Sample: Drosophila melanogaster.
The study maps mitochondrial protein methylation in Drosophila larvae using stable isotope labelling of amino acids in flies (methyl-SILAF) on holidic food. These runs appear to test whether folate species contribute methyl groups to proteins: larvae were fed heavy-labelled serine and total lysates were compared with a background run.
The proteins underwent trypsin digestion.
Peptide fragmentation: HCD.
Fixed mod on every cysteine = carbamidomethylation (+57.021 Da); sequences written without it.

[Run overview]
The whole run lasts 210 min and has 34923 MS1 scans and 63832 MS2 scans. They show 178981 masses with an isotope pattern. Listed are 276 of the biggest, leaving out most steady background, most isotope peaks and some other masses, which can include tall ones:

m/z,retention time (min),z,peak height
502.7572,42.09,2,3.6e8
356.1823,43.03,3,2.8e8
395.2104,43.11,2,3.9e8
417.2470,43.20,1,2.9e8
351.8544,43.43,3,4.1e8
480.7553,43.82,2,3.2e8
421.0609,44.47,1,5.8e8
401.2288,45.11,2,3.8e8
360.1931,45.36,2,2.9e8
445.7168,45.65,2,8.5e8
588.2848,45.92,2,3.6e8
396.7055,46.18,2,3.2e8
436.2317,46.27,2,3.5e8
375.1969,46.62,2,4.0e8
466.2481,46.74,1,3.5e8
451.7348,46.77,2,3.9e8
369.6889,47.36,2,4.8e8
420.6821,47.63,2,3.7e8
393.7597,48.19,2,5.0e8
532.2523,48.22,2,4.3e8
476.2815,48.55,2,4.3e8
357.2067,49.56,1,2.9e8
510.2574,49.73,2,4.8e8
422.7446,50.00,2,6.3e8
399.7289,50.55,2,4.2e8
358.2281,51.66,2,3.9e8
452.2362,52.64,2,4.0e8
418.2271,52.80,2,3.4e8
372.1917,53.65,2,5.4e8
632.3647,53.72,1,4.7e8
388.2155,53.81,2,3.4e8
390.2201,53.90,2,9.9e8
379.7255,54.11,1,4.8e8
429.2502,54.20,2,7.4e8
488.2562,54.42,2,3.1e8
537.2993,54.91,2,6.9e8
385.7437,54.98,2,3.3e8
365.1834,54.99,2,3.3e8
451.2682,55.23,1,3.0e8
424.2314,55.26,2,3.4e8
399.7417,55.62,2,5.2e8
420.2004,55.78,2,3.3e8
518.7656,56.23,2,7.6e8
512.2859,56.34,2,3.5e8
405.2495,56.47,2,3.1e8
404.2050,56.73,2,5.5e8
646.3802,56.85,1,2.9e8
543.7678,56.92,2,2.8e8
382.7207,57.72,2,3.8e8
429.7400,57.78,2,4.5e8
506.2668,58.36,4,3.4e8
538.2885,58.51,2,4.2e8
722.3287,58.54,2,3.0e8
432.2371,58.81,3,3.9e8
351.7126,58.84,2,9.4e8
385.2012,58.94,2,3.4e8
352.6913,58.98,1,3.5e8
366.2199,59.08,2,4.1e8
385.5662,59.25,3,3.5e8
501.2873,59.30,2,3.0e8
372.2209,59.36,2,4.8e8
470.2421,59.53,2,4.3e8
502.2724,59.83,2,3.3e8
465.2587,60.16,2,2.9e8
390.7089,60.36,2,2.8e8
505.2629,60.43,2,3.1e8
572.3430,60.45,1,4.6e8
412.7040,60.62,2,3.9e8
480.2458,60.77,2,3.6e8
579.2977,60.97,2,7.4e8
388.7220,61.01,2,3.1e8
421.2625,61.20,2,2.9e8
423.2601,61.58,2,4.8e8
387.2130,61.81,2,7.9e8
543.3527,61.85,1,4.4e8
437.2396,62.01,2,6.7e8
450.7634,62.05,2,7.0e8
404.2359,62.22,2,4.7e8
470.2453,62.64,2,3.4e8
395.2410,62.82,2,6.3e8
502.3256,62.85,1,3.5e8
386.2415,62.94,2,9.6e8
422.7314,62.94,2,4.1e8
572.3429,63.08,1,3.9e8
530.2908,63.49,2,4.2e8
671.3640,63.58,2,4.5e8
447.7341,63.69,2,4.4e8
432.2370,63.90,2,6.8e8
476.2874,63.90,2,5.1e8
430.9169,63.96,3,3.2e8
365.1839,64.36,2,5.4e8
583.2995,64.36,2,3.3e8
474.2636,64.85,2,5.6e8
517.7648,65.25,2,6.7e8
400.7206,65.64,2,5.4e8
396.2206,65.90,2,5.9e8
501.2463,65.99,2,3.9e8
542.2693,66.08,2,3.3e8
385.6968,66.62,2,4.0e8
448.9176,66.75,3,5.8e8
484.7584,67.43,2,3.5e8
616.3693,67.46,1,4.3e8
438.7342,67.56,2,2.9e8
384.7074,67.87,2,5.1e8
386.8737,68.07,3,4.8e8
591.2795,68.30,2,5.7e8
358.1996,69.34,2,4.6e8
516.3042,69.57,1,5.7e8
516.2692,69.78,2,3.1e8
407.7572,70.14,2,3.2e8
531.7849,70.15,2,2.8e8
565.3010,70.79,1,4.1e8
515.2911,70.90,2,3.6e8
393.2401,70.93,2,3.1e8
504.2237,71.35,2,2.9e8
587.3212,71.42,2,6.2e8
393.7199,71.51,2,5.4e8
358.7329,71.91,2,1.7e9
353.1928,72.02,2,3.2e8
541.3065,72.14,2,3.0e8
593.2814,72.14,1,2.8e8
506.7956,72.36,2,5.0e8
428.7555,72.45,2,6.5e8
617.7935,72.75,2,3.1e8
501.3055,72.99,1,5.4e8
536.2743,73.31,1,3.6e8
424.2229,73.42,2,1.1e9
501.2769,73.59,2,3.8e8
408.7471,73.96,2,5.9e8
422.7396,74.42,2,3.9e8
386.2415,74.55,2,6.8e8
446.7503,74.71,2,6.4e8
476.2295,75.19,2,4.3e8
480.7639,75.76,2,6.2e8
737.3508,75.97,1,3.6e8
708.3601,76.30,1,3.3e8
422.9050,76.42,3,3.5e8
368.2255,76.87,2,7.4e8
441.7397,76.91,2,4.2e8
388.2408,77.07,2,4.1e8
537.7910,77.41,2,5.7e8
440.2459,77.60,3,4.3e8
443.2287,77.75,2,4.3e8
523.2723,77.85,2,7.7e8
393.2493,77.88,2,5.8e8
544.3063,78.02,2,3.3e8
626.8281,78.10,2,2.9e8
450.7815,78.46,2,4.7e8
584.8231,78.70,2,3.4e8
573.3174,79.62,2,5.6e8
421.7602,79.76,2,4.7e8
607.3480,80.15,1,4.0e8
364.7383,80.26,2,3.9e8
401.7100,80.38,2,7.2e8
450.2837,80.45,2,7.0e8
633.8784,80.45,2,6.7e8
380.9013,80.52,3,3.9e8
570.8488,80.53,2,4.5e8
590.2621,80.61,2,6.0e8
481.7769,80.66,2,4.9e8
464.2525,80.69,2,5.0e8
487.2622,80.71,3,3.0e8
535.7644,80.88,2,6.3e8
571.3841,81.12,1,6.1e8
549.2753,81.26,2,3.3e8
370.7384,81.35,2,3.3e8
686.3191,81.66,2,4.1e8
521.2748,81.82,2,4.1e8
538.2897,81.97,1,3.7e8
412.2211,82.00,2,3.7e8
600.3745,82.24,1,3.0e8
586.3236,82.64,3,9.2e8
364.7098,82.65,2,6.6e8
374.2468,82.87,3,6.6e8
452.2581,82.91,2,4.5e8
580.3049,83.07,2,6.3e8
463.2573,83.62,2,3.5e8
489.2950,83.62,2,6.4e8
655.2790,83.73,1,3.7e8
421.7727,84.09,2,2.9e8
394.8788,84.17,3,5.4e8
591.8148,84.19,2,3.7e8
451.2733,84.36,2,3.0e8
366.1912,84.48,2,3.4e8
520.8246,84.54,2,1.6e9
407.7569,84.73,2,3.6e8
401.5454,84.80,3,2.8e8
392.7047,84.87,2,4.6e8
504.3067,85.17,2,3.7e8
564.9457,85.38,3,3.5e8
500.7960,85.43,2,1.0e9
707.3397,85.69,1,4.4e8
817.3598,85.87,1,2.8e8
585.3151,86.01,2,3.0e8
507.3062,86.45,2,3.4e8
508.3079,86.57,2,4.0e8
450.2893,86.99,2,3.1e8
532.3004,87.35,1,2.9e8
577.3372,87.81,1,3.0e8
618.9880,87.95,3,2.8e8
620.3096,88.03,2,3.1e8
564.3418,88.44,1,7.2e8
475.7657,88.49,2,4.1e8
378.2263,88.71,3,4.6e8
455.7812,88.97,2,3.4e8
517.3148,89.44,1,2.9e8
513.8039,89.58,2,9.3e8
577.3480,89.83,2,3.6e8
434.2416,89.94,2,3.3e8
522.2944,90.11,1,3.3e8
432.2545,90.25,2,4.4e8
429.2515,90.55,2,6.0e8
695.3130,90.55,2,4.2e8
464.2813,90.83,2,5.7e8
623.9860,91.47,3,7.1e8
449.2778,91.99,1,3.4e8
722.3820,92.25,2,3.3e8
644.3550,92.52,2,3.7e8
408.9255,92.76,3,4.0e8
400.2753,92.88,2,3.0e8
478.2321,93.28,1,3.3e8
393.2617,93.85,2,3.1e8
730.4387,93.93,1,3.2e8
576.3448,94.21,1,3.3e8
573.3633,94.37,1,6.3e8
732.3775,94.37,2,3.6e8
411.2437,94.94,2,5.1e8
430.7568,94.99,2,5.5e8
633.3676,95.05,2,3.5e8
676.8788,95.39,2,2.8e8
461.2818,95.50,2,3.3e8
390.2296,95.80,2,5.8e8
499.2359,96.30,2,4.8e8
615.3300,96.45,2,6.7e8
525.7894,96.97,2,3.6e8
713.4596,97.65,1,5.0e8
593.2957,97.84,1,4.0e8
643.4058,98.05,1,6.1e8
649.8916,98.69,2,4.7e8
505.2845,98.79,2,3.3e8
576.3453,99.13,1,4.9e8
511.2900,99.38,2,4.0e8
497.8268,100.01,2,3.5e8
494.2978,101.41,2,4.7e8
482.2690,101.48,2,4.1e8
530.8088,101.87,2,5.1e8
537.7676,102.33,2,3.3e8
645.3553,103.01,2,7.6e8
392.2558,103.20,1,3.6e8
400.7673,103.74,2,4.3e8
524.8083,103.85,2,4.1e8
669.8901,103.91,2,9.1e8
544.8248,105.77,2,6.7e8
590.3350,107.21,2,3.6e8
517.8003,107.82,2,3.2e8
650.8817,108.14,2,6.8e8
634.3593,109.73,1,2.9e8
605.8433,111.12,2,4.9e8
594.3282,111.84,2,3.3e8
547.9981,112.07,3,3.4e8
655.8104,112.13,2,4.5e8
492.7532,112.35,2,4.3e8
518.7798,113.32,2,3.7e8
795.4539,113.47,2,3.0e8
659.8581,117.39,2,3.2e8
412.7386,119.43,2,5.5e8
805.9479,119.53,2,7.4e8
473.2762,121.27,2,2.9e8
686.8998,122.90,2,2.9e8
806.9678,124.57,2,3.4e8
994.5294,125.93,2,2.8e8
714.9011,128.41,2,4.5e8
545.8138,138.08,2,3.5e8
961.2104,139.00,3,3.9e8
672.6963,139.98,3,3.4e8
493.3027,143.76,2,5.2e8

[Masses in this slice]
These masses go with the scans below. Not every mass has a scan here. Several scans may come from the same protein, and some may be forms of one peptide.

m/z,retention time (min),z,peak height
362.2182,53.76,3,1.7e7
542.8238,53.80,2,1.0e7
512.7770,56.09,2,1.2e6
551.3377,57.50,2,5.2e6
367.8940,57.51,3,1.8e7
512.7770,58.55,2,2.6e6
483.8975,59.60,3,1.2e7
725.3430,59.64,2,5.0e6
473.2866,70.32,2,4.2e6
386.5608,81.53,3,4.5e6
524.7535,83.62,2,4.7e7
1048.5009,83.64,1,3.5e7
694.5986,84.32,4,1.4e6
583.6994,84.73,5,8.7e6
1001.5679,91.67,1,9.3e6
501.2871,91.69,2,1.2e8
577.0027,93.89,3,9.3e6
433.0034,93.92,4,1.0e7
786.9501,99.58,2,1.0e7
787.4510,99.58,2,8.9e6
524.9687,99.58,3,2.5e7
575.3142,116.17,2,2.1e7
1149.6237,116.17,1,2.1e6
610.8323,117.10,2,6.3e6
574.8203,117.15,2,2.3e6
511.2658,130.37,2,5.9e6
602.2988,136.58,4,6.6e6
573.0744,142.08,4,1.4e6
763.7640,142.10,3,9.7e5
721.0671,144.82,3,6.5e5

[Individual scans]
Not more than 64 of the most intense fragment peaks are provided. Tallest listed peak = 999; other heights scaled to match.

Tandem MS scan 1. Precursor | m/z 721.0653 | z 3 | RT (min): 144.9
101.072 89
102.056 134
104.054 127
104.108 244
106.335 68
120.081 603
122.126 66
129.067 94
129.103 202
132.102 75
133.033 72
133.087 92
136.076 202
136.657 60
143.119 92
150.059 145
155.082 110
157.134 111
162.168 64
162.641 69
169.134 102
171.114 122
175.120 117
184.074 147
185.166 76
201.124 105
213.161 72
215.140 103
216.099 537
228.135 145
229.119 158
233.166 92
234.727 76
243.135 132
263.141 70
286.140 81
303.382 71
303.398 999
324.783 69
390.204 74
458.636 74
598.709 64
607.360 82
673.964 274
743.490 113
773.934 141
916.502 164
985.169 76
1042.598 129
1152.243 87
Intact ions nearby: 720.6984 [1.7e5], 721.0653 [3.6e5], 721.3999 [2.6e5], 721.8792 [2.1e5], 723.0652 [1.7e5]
Proposed sequence: TNLDAVIEFAIDDSLLVRR isolated at M+1, probability 0.90
Source protein: Adenylate kinase 2 (Ak2, Q9U915)
Ions assigned:
Imm-E	102.06
Imm-F	120.08
y1	175.12
b2	216.10
internal DAV	286.14
internal IEF	390.20
y6	743.49
y13 2+	773.93
y16 2+	916.50

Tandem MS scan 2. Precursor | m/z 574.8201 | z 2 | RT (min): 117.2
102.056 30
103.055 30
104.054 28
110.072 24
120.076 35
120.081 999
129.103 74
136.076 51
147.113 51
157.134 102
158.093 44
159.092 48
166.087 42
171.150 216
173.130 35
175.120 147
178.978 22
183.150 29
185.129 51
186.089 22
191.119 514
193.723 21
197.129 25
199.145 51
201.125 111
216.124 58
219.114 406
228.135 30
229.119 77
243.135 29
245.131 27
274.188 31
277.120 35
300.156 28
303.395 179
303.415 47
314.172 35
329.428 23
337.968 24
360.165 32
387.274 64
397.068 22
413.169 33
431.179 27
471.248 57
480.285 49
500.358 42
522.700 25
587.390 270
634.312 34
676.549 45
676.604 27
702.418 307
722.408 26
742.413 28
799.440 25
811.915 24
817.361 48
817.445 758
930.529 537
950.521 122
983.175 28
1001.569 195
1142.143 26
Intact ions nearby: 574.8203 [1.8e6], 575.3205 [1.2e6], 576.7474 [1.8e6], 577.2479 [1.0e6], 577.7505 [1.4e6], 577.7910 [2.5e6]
Proposed sequence: FAIDDSLLVR, probability 0.99
Source protein: Adenylate kinase 2 (Ak2, Q9U915)
Ions assigned:
Imm-F	120.08
internal AI-CO	157.13
y1-NH3	158.09
internal SL-CO	173.13
y1	175.12
internal AI	185.13
a2	191.12
internal SL	201.13
b2	219.11
internal ID	229.12
y2	274.19
internal AID	300.16
y3	387.27
internal IDDS	431.18
y4	500.36
y5	587.39
y6	702.42
y7-H2O	799.44
y7	817.45
y8	930.53
y9	1001.57

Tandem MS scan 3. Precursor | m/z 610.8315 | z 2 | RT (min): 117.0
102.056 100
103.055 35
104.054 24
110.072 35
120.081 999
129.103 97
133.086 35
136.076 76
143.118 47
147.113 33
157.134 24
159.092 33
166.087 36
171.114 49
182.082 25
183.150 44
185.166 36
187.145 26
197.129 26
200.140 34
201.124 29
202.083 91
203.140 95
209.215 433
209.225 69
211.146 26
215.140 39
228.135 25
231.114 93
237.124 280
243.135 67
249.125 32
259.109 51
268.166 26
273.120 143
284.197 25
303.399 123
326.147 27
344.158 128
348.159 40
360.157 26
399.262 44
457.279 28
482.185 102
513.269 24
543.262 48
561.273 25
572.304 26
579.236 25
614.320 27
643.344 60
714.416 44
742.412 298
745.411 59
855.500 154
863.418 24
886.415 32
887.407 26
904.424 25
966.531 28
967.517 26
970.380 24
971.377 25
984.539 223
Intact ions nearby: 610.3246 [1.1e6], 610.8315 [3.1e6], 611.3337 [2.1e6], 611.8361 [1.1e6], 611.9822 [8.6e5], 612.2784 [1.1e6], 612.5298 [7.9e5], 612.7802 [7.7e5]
Proposed sequence: KTNLDAVIEFA, probability 0.99
Source protein: Adenylate kinase 2 (Ak2, Q9U915)
Ions assigned:
Imm-E	102.06
Imm-F	120.08
internal AV-CO	143.12
internal AV	171.11
internal NL-CO	200.14
internal IE-CO	215.14
internal NL	228.14
y2	237.12
internal IE	243.14
internal AVI	284.20
y3-H2O	348.16
b4	457.28
b5	572.30
b6	643.34
a7	714.42
b7	742.41
b8	855.50
b9-H2O	966.53
b9-NH3	967.52
b9	984.54

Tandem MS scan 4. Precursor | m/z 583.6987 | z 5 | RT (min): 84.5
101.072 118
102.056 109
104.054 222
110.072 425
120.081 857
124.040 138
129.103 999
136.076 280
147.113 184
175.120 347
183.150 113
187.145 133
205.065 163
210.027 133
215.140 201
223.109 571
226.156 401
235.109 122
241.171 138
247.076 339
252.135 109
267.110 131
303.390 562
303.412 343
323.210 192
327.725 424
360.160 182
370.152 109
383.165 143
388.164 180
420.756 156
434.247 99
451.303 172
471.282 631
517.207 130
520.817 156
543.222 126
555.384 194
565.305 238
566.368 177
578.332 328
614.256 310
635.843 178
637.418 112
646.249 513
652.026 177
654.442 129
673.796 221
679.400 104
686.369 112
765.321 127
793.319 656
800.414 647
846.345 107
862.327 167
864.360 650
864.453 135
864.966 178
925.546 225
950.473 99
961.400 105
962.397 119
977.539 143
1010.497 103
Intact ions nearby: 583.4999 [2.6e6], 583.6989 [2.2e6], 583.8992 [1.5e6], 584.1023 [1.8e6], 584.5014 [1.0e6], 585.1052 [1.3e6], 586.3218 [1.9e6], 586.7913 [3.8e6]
Proposed sequence: SYHEEFAPPKKPMTDDVTGEPLIRR isolated at M+1, probability 0.99
Source protein: Adenylate kinase 2 (Ak2, Q9U915)
Ions assigned:
Imm-E	102.06
Imm-M	104.05
Imm-H	110.07
Imm-F	120.08
Imm-Y	136.08
y1	175.12
a2	223.11
internal PK	226.16
internal HE	267.11
internal PPK	323.21
y5 2+	327.73
b3-H2O	370.15
b3	388.16
y7 2+	420.76
internal PPKK	451.30
y8 2+	471.28
b4	517.21
y9 2+	520.82
internal HEEF	543.22
y10 2+	578.33
y11 2+	635.84
y5-NH3	637.42
b5	646.25
y5	654.44
internal PPKKPM	679.40
y12 2+	686.37
a6	765.32
b6	793.32
y14 2+	800.41
b7-H2O	846.35
b7	864.36
y15 2+	864.45
b8	961.40
b8 isotope	962.40

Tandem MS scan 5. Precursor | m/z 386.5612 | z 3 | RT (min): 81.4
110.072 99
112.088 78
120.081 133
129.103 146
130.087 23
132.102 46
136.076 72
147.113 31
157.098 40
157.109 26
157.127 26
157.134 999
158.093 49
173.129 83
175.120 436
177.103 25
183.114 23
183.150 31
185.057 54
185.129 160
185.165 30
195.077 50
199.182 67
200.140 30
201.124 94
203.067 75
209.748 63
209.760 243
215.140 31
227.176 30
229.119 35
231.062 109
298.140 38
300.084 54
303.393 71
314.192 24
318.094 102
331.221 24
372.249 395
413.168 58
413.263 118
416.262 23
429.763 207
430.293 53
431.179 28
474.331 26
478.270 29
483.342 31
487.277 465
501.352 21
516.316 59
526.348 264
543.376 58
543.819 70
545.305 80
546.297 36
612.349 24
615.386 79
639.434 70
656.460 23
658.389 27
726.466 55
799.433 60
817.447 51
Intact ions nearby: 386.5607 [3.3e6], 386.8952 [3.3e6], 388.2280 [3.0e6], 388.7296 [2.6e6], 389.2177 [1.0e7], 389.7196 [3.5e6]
Proposed sequence: AIDDSLLVRR, probability 0.99
Source protein: Adenylate kinase 2 (Ak2, Q9U915)
Ions assigned:
Imm-R-NH3	112.09
y1-H2O	157.11
a2	157.13
y1-NH3	158.09
internal SL-CO	173.13
y1	175.12
internal SL-H2O	183.11
internal DS-H2O	185.06
b2	185.13
internal LL-CO	199.18
internal SL	201.12
internal DS	203.07
internal LL	227.18
internal ID	229.12
internal DD	231.06
internal DDS-H2O	300.08
y2-NH3	314.19
internal DDS	318.09
y2	331.22
y6 2+	372.25
y3-NH3	413.26
y7 2+	429.76
y3	430.29
internal IDDS	431.18
y8-H2O 2+	478.27
y8 2+	487.28
y4-NH3	526.35
y4	543.38
y9 2+	543.82
y5-NH3	639.43
y5	656.46
y6-NH3	726.47

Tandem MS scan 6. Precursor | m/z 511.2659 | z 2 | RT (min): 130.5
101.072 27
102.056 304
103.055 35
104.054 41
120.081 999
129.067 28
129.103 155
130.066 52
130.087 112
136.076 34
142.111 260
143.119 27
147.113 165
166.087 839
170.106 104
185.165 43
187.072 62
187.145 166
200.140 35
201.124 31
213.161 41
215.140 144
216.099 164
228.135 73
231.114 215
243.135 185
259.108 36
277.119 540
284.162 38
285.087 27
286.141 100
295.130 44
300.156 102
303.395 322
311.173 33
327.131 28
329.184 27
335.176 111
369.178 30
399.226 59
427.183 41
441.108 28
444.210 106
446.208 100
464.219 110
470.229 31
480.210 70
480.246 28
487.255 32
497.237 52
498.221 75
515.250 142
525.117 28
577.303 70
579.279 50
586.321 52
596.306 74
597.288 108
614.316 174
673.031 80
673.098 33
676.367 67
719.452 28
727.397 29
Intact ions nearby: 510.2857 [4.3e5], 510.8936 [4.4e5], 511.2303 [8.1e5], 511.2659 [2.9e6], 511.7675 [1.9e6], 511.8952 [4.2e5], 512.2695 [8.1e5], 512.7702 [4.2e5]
Proposed sequence: TNLDAVIEF, probability 0.99
Source protein: Adenylate kinase 2 (Ak2, Q9U915)
Ions assigned:
Imm-E	102.06
Imm-F	120.08
y1	166.09
internal VI-CO	185.17
internal DA	187.07
internal NL-CO	200.14
internal VI	213.16
internal IE-CO	215.14
b2	216.10
internal NL	228.14
internal IE	243.14
y2-H2O	277.12
internal DAV	286.14
y2	295.13
internal LDA	300.16
b3-H2O	311.17
b3	329.18
internal LDAV	399.23
b4-NH3	427.18
b4	444.21
a5	487.26
b5-H2O	497.24
b5-NH3	498.22
b5	515.25
a6	586.32
b6-H2O	596.31
b6-NH3	597.29
b6	614.32
b7	727.40

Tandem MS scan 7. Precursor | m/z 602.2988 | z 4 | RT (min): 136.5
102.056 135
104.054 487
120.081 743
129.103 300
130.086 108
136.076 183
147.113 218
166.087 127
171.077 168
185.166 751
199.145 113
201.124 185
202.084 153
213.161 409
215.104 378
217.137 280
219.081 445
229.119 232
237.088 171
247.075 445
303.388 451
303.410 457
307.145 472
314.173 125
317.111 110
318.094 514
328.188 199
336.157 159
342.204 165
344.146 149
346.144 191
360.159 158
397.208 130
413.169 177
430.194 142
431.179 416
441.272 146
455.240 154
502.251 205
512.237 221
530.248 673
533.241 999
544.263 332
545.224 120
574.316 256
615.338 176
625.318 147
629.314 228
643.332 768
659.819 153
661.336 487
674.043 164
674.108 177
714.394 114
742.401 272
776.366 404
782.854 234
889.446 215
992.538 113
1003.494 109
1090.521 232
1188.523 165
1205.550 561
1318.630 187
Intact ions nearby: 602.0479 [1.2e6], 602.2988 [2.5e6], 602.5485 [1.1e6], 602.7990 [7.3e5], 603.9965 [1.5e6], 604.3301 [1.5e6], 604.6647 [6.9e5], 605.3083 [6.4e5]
Proposed sequence: LVSDDLVVDMIDSNLDKPECK isolated at M+1, probability 0.99
Source protein: Adenylate kinase 2 (Ak2, Q9U915)
Ions assigned:
Imm-E	102.06
Imm-M	104.05
y1-H2O	129.10
y1-NH3	130.09
y1	147.11
a2	185.17
internal VV	199.15
internal DL-CO	201.12
internal SN	202.08
b2	213.16
internal VD	215.10
internal DM-CO	219.08
internal DL	229.12
internal DM	247.08
y2	307.15
internal VVD	314.17
internal DSN	317.11
internal SDD	318.09
internal DLV	328.19
internal DDL	344.15
internal VDM	346.14
internal DMI	360.16
b4-H2O	397.21
internal IDSN	430.19
internal SDDL	431.18
y8 2+	502.25
b5-H2O	512.24
b5	530.25
y4	533.24
a6	615.34
b6-H2O	625.32
b6	643.33
y11 2+	659.82
y5	661.34
b7	742.40
y6	776.37
y13 2+	782.85
y7	889.45
y8	1003.49
y9	1090.52
y10-NH3	1188.52
y10	1205.55
y11	1318.63

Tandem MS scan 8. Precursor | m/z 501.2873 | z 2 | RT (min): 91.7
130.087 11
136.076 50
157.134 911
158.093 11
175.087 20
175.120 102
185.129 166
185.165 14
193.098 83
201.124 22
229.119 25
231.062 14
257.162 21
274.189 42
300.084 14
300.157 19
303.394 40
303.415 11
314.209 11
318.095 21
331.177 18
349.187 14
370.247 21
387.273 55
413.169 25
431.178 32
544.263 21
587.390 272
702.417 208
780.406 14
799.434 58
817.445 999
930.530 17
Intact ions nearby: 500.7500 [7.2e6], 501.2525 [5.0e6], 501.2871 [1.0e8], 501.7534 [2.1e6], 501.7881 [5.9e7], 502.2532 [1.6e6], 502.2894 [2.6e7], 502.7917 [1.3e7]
Relative to scan 2, this peptide measures about 147.07 Da lighter. Shared peaks include that scan's y1, y2, y3, y5, y6, y7 and y8.
Proposed sequence: AIDDSLLVR, probability 0.99
Source protein: Adenylate kinase 2 (Ak2, Q9U915)
Ions assigned:
a2	157.13
y1-NH3	158.09
y1	175.12
b2	185.13
internal SL	201.12
internal ID	229.12
internal DD	231.06
y2-NH3	257.16
y2	274.19
internal DDS-H2O	300.08
b3	300.16
internal SLL	314.21
internal DDS	318.10
y3-NH3	370.25
y3	387.27
internal IDDS	431.18
y5	587.39
y6	702.42
y7-H2O	799.43
y7	817.45
y8	930.53

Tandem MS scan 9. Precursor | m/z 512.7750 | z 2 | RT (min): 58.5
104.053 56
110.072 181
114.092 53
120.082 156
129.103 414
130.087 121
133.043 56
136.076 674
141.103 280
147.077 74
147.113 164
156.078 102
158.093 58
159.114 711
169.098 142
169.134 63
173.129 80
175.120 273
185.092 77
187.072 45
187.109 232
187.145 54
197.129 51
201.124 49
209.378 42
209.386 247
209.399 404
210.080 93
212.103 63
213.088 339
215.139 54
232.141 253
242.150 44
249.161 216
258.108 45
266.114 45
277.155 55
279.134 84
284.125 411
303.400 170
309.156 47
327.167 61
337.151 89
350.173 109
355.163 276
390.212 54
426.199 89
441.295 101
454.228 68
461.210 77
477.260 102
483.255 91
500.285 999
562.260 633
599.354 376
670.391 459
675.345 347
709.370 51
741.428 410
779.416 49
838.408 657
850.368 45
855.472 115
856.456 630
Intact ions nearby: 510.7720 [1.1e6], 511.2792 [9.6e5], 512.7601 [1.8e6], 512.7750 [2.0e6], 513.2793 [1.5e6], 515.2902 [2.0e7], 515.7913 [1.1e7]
Proposed sequence: APN(deam)AAVPVER, probability 0.99
Source protein: Adenylate kinase 2 (Ak2, Q9U915)
Ions assigned:
a2	141.10
y1-NH3	158.09
b2	169.10
y1	175.12
internal AAV	242.15
internal N(deam)AA	258.11
b3-H2O	266.11
b3	284.13
a4	327.17
b4-H2O	337.15
b4	355.16
b5	426.20
y9 2+	477.26
y4-NH3	483.26
y4	500.29
y5	599.35
y6	670.39
y7	741.43
y8	856.46

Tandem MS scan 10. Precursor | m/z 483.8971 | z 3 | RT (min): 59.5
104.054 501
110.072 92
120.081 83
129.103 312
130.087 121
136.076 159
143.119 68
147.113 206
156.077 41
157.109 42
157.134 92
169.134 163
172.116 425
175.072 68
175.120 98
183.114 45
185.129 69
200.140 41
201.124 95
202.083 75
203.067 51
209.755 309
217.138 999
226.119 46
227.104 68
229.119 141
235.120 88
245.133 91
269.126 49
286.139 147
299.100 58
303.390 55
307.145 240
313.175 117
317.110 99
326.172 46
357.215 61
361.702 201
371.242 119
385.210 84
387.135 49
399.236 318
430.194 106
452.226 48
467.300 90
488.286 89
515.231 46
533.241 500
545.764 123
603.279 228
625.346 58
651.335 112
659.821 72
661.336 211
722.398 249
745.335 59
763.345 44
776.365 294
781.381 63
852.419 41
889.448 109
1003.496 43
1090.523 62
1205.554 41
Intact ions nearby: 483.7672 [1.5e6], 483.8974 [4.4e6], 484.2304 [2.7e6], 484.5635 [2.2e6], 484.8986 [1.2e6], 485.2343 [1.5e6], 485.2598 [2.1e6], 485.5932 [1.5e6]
Proposed sequence: MIDSNLDKPECK, probability 0.99
Source protein: Adenylate kinase 2 (Ak2, Q9U915)
Ions assigned:
Imm-M	104.05
y1-H2O	129.10
y1-NH3	130.09
y1	147.11
internal DS-CO	175.07
internal ID-CO	201.12
internal SN	202.08
internal DS	203.07
a2	217.14
internal PE	227.10
internal ID	229.12
b2	245.13
internal DSN-H2O	299.10
y2	307.15
internal DSN	317.11
internal LDK	357.22
internal PEC	387.14
internal IDSN	430.19
y4-H2O	515.23
y4	533.24
y9 2+	545.76
y10 2+	603.28
y11 2+	659.82
y5	661.34
y6	776.37
y7	889.45
y8	1003.50
y9	1090.52
y10	1205.55

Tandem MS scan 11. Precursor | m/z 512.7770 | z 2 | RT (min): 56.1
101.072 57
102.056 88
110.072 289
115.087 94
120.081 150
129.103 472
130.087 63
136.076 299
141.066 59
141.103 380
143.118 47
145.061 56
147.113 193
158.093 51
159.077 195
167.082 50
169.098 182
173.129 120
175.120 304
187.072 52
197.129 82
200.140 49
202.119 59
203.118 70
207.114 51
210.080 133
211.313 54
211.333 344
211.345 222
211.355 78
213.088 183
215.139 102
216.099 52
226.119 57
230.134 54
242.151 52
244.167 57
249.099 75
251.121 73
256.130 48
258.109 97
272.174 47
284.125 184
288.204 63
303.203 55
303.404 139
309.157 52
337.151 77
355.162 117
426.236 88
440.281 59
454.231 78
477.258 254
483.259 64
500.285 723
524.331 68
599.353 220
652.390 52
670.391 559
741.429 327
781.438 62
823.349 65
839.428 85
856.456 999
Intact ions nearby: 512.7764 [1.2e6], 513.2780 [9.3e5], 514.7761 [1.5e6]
Same precursor as scan 9, but 2 min earlier. Recurring here: that scan's b4, y1, y4, y5, y6, y7, y8 and y9 2+.
Proposed sequence: APN(deam)AAVPVER, probability 0.99
Source protein: Adenylate kinase 2 (Ak2, Q9U915)
Ions assigned:
Imm-E	102.06
a2	141.10
y1-NH3	158.09
internal N(deam)A-CO	159.08
b2	169.10
y1	175.12
internal N(deam)A	187.07
internal VP	197.13
internal PN(deam)	213.09
internal AAV	242.15
a3	256.13
internal N(deam)AA	258.11
b3	284.13
b4-H2O	337.15
b4	355.16
internal PN(deam)AAV	454.23
y9 2+	477.26
y4-NH3	483.26
y4	500.29
y5	599.35
y6	670.39
y7	741.43
y8-NH3	839.43
y8	856.46

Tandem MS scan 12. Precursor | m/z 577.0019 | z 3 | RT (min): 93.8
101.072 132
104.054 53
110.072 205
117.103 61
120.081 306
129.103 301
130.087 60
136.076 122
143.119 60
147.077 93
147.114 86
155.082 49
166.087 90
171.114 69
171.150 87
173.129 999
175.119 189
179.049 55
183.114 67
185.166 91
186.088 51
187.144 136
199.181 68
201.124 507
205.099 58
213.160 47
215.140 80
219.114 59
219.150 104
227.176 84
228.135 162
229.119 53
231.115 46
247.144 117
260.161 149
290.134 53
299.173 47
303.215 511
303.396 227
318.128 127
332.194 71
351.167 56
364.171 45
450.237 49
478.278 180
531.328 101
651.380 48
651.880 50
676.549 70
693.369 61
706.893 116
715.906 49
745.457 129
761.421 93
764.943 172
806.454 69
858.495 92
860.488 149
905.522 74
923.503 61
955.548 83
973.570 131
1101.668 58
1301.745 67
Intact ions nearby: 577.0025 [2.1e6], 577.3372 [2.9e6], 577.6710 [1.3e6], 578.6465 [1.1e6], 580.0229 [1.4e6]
Proposed sequence: TVVQAEKLDTLLDKR, probability 0.99
Source protein: Adenylate kinase 2 (Ak2, Q9U915)
Ions assigned:
Imm-Q	101.07
a2	173.13
y1	175.12
b2-H2O	183.11
internal TL-CO	187.14
internal LL-CO	199.18
b2	201.12
internal TL	215.14
internal LL	227.18
internal VQ	228.14
internal LD	229.12
internal VQA	299.17
y2	303.22
y4	531.33
y11 2+	651.38
y11 2+ isotope	651.88
y12-NH3 2+	706.89
y6	745.46
y13 2+	764.94
y7	860.49
y8	973.57
y9	1101.67
y11	1301.75

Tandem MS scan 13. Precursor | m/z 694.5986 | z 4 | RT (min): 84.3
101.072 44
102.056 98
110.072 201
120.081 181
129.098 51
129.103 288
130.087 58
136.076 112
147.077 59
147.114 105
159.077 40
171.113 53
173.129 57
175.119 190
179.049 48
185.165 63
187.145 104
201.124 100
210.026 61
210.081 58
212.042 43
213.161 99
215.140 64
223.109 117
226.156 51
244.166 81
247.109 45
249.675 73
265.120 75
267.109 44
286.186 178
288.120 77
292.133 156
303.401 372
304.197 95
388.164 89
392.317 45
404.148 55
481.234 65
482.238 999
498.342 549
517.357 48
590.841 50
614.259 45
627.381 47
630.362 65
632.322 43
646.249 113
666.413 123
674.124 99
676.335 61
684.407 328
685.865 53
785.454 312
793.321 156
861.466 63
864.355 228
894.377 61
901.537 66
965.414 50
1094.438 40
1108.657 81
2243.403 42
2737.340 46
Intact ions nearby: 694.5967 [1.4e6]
Proposed sequence: SYHEEFAPPKKPM(ox)TDDVTGEPLIR isolated at M+2, probability 0.85
Source protein: Adenylate kinase 2 (Ak2, Q9U915)
Ions assigned:
Imm-E	102.06
Imm-H	110.07
Imm-F	120.08
Imm-Y	136.08
y1	175.12
a2	223.11
y4 2+	249.68
internal TGE	288.12
b3	388.16
y4	498.34
y5	627.38
b5	646.25
y6	684.41
y7	785.45
b6	793.32
b7	864.36

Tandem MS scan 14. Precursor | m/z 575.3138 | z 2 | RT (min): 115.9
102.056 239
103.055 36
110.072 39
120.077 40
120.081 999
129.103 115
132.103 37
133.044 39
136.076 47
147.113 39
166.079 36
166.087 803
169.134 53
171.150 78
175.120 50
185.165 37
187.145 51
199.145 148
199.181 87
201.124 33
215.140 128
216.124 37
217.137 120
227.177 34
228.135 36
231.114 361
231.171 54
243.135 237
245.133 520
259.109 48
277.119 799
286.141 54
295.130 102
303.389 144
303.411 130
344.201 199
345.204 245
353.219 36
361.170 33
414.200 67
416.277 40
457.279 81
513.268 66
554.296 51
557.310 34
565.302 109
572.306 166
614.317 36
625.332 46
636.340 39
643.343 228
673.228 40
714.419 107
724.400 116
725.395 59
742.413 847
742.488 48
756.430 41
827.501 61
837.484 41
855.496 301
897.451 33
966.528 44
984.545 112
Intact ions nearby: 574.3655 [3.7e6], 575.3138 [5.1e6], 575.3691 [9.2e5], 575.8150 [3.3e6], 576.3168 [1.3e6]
Relative to scan 3, the neutral mass is about 71.04 Da lighter. Recurring here: scan 3's b4, b5, b6, b7, b8 and b9. Shifted by that mass: scan 3's y2 to 166.09 (y1 here).
Proposed sequence: KTNLDAVIEF, probability 0.99
Source protein: Adenylate kinase 2 (Ak2, Q9U915)
Ions assigned:
Imm-E	102.06
Imm-F	120.08
y1	166.09
internal IE-CO	215.14
internal NL	228.14
internal IE	243.14
y2-H2O	277.12
internal DAV	286.14
y2	295.13
internal NLDA	414.20
b4	457.28
b5-H2O	554.30
b5	572.31
b6-H2O	625.33
b6	643.34
a7	714.42
b7-H2O	724.40
b7	742.41
a8	827.50
b8-H2O	837.48
b8	855.50
b9-H2O	966.53
b9	984.55

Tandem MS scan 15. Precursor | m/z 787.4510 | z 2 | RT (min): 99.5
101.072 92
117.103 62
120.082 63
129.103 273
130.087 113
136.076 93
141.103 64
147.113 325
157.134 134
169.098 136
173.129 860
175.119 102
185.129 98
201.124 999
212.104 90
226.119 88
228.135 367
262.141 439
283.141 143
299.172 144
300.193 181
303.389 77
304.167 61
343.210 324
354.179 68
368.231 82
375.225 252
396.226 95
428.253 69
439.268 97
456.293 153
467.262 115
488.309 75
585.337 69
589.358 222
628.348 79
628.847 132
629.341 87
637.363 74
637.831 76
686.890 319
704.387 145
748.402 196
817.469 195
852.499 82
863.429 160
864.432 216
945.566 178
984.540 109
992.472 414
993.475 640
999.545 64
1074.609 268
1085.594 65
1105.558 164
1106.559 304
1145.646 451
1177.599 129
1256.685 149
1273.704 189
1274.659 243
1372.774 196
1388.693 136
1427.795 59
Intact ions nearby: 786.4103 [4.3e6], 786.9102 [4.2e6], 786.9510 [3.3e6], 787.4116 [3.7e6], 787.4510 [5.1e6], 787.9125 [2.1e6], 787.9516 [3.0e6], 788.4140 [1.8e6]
Proposed sequence: TVVQAEKLDTLLDK isolated at M+1, probability 0.99
Source protein: Adenylate kinase 2 (Ak2, Q9U915)
Ions assigned:
Imm-Q	101.07
y1-H2O	129.10
y1-NH3	130.09
y1	147.11
a2	173.13
b2	201.12
internal VQ	228.14
y2	262.14
internal VQA	299.17
b3	300.19
y3	375.23
b4	428.25
y4	488.31
y5	589.36
y11-H2O 2+	628.35
y11-NH3 2+	628.85
y12 2+	686.89
y6	704.39
y7	817.47
y8	945.57
b9	984.54
y9	1074.61
b10	1085.59
y10	1145.65
y11-NH3	1256.69
y11	1273.70
y12	1372.77

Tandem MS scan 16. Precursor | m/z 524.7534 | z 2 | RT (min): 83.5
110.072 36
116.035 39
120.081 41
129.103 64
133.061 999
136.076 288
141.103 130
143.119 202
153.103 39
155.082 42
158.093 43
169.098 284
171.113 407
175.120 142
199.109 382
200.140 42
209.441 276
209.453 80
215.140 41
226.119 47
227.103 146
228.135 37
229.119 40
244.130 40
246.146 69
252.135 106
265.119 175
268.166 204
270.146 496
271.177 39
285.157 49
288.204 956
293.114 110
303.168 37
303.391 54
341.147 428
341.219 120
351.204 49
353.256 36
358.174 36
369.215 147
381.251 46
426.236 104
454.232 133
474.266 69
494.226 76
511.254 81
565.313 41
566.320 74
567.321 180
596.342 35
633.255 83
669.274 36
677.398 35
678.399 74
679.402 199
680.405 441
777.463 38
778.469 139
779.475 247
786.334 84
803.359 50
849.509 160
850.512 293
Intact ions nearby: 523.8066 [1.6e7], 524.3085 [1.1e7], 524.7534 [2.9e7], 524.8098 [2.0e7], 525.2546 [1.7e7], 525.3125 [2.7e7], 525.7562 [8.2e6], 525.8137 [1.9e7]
Proposed sequence: YEPENIGIN, probability 0.99
Source protein: Adenylate kinase 2 (Ak2, Q9U915)
Ions assigned:
y1-NH3	116.04
y1	133.06
Imm-Y	136.08
y2-H2O	228.14
y2-NH3	229.12
y2	246.15
a2	265.12
y3-H2O	285.16
b2	293.11
y3	303.17
internal PEN	341.15
internal PENI	454.23
internal PENIG	511.25
b5	633.26
b7-NH3	786.33
b7	803.36

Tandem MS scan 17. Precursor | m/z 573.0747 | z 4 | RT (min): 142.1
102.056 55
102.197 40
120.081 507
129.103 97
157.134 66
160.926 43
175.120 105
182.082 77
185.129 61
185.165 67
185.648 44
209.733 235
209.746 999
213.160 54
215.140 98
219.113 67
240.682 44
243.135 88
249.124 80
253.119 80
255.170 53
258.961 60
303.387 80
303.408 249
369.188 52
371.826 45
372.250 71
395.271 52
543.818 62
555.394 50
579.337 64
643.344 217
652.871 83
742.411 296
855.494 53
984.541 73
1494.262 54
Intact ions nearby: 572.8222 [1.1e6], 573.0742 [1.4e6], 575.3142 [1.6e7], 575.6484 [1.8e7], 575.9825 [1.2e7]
Proposed sequence: KTNLDAVIEFAIDDSLLVRR isolated at M+1, probability 0.90
Source protein: Adenylate kinase 2 (Ak2, Q9U915)
Ions assigned:
Imm-E	102.06
Imm-F	120.08
y1	175.12
y6 2+	372.25
y9 2+	543.82
y10 2+	579.34
b6	643.34
y11 2+	652.87
b7	742.41
b8	855.49
b9	984.54

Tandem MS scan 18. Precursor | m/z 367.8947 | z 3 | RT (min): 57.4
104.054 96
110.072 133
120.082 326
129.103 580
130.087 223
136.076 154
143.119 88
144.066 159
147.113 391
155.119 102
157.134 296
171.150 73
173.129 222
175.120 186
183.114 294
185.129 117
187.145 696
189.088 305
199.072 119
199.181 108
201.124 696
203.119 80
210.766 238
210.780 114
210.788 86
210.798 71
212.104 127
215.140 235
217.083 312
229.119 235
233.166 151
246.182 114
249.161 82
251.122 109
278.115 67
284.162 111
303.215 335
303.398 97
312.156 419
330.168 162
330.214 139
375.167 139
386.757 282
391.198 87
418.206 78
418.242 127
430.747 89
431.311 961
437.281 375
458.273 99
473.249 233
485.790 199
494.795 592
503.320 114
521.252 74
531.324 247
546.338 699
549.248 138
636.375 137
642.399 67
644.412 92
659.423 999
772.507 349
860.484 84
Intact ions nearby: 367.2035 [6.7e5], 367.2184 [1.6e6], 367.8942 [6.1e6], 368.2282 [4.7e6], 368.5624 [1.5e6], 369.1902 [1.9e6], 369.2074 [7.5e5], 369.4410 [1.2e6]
Proposed sequence: LDTLLDKRK, probability 0.99
Source protein: Adenylate kinase 2 (Ak2, Q9U915)
Ions assigned:
y1-H2O	129.10
y1-NH3	130.09
y1	147.11
internal TL-CO	187.15
internal DT-CO	189.09
internal DT-H2O	199.07
a2	201.12
internal TL	215.14
internal DT	217.08
b2	229.12
y2	303.22
b3-H2O	312.16
b3	330.17
y5 2+	330.21
y6 2+	386.76
y3	431.31
y7 2+	437.28
y8-H2O 2+	485.79
y8 2+	494.80
y4	546.34
y5-NH3	642.40
y5	659.42
y6	772.51

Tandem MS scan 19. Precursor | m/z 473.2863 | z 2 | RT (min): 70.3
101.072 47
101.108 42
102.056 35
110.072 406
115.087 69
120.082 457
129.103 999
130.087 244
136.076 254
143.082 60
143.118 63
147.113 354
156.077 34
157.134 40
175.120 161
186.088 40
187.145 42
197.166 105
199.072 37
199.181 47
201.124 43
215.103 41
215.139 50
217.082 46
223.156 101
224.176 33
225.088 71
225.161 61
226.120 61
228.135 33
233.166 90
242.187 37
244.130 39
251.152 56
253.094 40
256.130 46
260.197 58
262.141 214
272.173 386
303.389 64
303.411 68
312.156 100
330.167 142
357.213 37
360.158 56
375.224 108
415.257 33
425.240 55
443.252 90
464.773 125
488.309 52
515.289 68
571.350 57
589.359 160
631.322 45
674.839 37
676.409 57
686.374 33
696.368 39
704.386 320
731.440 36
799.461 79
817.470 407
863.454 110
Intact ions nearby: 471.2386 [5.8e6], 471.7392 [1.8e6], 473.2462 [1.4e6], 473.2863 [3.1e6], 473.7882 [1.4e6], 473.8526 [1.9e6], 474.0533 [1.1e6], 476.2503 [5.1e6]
Proposed sequence: KLDTLLDK, probability 0.99
Source protein: Adenylate kinase 2 (Ak2, Q9U915)
Ions assigned:
a1	101.11
y1-H2O	129.10
y1-NH3	130.09
y1	147.11
b2-H2O	224.18
b2-NH3	225.16
b2	242.19
y2-H2O	244.13
y2	262.14
internal LDT-H2O	312.16
internal LDT	330.17
b3	357.21
y3	375.22
internal LDTL	443.25
parent-NH3 2+	464.77
y4	488.31
b5	571.35
y5	589.36
y6-H2O	686.37
y6	704.39
b7	799.46
y7	817.47

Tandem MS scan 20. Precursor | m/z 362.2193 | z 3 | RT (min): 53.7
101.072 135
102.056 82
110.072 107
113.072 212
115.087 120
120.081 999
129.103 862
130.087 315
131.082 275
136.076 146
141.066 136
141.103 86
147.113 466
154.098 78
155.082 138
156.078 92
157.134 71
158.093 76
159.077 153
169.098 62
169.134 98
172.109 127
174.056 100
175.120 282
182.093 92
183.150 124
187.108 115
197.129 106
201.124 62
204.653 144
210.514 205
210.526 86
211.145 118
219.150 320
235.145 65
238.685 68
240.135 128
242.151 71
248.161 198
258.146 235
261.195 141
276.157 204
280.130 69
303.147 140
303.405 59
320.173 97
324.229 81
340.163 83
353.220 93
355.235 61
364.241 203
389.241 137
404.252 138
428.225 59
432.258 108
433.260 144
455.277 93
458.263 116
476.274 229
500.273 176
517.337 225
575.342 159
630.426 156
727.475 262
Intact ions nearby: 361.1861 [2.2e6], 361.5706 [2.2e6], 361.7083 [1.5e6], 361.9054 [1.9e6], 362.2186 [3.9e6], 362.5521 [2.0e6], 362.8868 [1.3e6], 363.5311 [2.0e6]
Proposed sequence: GTQAPLLKEK, probability 0.99
Source protein: Adenylate kinase 2 (Ak2, Q9U915)
Ions assigned:
Imm-Q	101.07
Imm-E	102.06
y1-H2O	129.10
y1-NH3	130.09
a2	131.08
b2-H2O	141.07
y1	147.11
b2	159.08
y2-H2O	258.15
y2	276.16
internal PLL	324.23
b4-H2O	340.16
y6-H2O 2+	355.24
y6 2+	364.24
y3	404.25
y8-NH3 2+	455.28
y4	517.34
y5	630.43
y6	727.48

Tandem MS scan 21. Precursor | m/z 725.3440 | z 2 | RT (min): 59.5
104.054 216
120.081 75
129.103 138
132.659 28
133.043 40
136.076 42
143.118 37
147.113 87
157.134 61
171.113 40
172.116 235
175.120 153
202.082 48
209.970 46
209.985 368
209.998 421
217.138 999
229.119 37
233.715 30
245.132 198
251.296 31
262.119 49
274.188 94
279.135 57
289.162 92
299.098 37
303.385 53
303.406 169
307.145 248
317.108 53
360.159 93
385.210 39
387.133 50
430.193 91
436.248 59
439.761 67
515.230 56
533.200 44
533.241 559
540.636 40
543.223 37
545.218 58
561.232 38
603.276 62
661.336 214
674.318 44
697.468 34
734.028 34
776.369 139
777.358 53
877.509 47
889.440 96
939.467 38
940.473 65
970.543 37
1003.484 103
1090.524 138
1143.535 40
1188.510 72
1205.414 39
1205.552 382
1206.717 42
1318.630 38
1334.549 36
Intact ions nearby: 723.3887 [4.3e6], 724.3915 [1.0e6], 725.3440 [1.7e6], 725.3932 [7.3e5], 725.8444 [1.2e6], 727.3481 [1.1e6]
The same neutral mass as scan 10, at another charge and at about the same time. Shared peaks include that scan's y4, y5, y6, y7, y8, y9, y10 and y10 2+.
Proposed sequence: MIDSNLDKPECK, probability 0.99
Source protein: Adenylate kinase 2 (Ak2, Q9U915)
Ions assigned:
Imm-M	104.05
y1-H2O	129.10
Imm-C(cam)	133.04
y1	147.11
internal SN	202.08
a2	217.14
internal ID	229.12
b2	245.13
internal DSN-H2O	299.10
y2	307.15
internal DSN	317.11
b3	360.16
internal PEC	387.13
internal IDSN	430.19
y4-H2O	515.23
y4	533.24
b5-H2O	543.22
b5	561.23
y10 2+	603.28
y5	661.34
b6	674.32
y6	776.37
y7	889.44
y8	1003.48
y9	1090.52
b10	1143.54
y10-NH3	1188.51
y10	1205.55
y11	1318.63

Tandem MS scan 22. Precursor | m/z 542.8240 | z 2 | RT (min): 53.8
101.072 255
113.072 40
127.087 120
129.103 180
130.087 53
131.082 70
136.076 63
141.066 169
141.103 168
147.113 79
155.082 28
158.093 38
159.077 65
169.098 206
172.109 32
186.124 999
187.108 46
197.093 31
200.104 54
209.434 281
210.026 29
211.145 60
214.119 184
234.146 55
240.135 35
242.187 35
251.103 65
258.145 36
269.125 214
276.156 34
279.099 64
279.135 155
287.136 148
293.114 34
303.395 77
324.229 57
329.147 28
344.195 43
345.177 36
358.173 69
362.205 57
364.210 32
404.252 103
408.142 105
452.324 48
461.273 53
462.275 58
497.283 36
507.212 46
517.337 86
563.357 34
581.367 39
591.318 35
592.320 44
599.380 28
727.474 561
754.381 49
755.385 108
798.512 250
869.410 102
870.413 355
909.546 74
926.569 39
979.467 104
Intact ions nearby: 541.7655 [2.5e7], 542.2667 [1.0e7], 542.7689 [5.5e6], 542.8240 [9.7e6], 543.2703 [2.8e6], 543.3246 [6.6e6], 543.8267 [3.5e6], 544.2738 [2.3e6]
Same neutral mass as scan 20, in a different charge state and at about the same time. The peaks in common include scan 20's b2, y1, y2, y3, y4 and y6.
Proposed sequence: GTQAPLLKEK, probability 0.99
Source protein: Adenylate kinase 2 (Ak2, Q9U915)
Ions assigned:
Imm-Q	101.07
y1-H2O	129.10
y1-NH3	130.09
a2	131.08
b2-H2O	141.07
y1	147.11
b2	159.08
y2-H2O	258.15
b3-H2O	269.13
y2	276.16
b3	287.14
internal PLL	324.23
b4	358.17
y3	404.25
internal PLLK	452.32
y4	517.34
internal PLLKE	581.37
y6	727.47
y7	798.51
y8-NH3	909.55
y8	926.57

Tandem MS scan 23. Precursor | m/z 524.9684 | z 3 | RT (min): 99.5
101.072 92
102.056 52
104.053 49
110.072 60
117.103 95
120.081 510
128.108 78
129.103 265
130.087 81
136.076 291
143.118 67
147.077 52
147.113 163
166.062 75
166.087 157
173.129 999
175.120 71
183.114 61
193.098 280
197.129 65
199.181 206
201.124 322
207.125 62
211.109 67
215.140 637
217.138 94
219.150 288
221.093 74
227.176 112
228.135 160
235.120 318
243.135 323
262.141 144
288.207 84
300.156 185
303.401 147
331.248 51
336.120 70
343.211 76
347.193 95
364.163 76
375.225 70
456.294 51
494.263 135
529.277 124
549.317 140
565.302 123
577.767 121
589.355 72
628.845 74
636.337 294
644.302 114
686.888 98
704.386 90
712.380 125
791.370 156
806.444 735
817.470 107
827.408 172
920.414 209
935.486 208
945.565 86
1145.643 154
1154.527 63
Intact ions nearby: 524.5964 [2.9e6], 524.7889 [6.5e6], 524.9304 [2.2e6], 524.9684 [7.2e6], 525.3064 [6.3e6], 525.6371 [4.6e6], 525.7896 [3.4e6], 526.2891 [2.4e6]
Relative to scan 12, the neutral mass is about 156.10 Da lighter. Shared peaks include that scan's b2. Moved by the same mass: that scan's y2 to 147.11 (y1 here), y4 to 375.23 (y3 here), y6 to 589.36 (y5 here), y7 to 704.39 (y6 here), y8 to 817.47 (y7 here).
Proposed sequence: TVVQAEKLDTLLDK, probability 0.99
Source protein: Adenylate kinase 2 (Ak2, Q9U915)
Ions assigned:
Imm-Q	101.07
Imm-E	102.06
y1-H2O	129.10
y1-NH3	130.09
y1	147.11
a2	173.13
b2-H2O	183.11
b2	201.12
y2	262.14
y3	375.23
y5	589.36
y11-NH3 2+	628.85
y12 2+	686.89
y6	704.39
y7	817.47
y8	945.57
y10	1145.64
Another precursor seems to contribute: LEGLAAFAEK, 2+, precursor 524.79. Ions: b2 243.14, b3 300.16, y3 347.19, y4 494.26, y5 565.30, y6 636.34, y8 806.44, y9 935.49

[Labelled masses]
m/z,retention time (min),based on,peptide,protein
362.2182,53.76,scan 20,GTQAPLLKEK,Ak2
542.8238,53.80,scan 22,GTQAPLLKEK,Ak2
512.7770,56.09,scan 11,APN(deam)AAVPVER,Ak2
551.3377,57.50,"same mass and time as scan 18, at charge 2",LDTLLDKRK,Ak2
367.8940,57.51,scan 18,LDTLLDKRK,Ak2
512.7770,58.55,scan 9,APN(deam)AAVPVER,Ak2
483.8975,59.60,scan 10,MIDSNLDKPECK,Ak2
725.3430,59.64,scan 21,MIDSNLDKPECK,Ak2
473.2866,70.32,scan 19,KLDTLLDK,Ak2
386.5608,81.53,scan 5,AIDDSLLVRR,Ak2
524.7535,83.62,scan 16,YEPENIGIN,Ak2
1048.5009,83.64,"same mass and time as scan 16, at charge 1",YEPENIGIN,Ak2
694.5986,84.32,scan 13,SYHEEFAPPKKPM(ox)TDDVTGEPLIR isolated at M+2,Ak2
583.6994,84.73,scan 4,SYHEEFAPPKKPMTDDVTGEPLIRR isolated at M+1,Ak2
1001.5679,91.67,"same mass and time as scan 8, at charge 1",AIDDSLLVR,Ak2
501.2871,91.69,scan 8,AIDDSLLVR,Ak2
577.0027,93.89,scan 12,TVVQAEKLDTLLDKR,Ak2
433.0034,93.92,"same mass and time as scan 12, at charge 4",TVVQAEKLDTLLDKR,Ak2
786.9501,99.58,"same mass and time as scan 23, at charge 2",TVVQAEKLDTLLDK,Ak2
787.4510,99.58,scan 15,TVVQAEKLDTLLDK isolated at M+1,Ak2
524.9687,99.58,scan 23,TVVQAEKLDTLLDK,Ak2
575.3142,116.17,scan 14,KTNLDAVIEF,Ak2
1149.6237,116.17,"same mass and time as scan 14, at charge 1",KTNLDAVIEF,Ak2
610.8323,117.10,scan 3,KTNLDAVIEFA,Ak2
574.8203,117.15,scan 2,FAIDDSLLVR,Ak2
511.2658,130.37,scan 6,TNLDAVIEF,Ak2
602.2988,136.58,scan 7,LVSDDLVVDMIDSNLDKPECK isolated at M+1,Ak2
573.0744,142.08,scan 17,KTNLDAVIEFAIDDSLLVRR isolated at M+1,Ak2
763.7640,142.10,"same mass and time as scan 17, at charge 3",KTNLDAVIEFAIDDSLLVRR isolated at M+1,Ak2
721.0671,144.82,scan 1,TNLDAVIEFAIDDSLLVRR isolated at M+1,Ak2

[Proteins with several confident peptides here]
- Scans 1, 2, 3, 4, 5, 6, 7, 8, 9, 10, 11, 12, 13, 14, 15, 16, 17, 18, 19, 20, 21, 22 and 23: 19 peptides of Adenylate kinase 2 (Ak2, Q9U915). These scans cover residues 2-20, 32-41, 76-96, 107-141 and 154-178 of its 240 residues.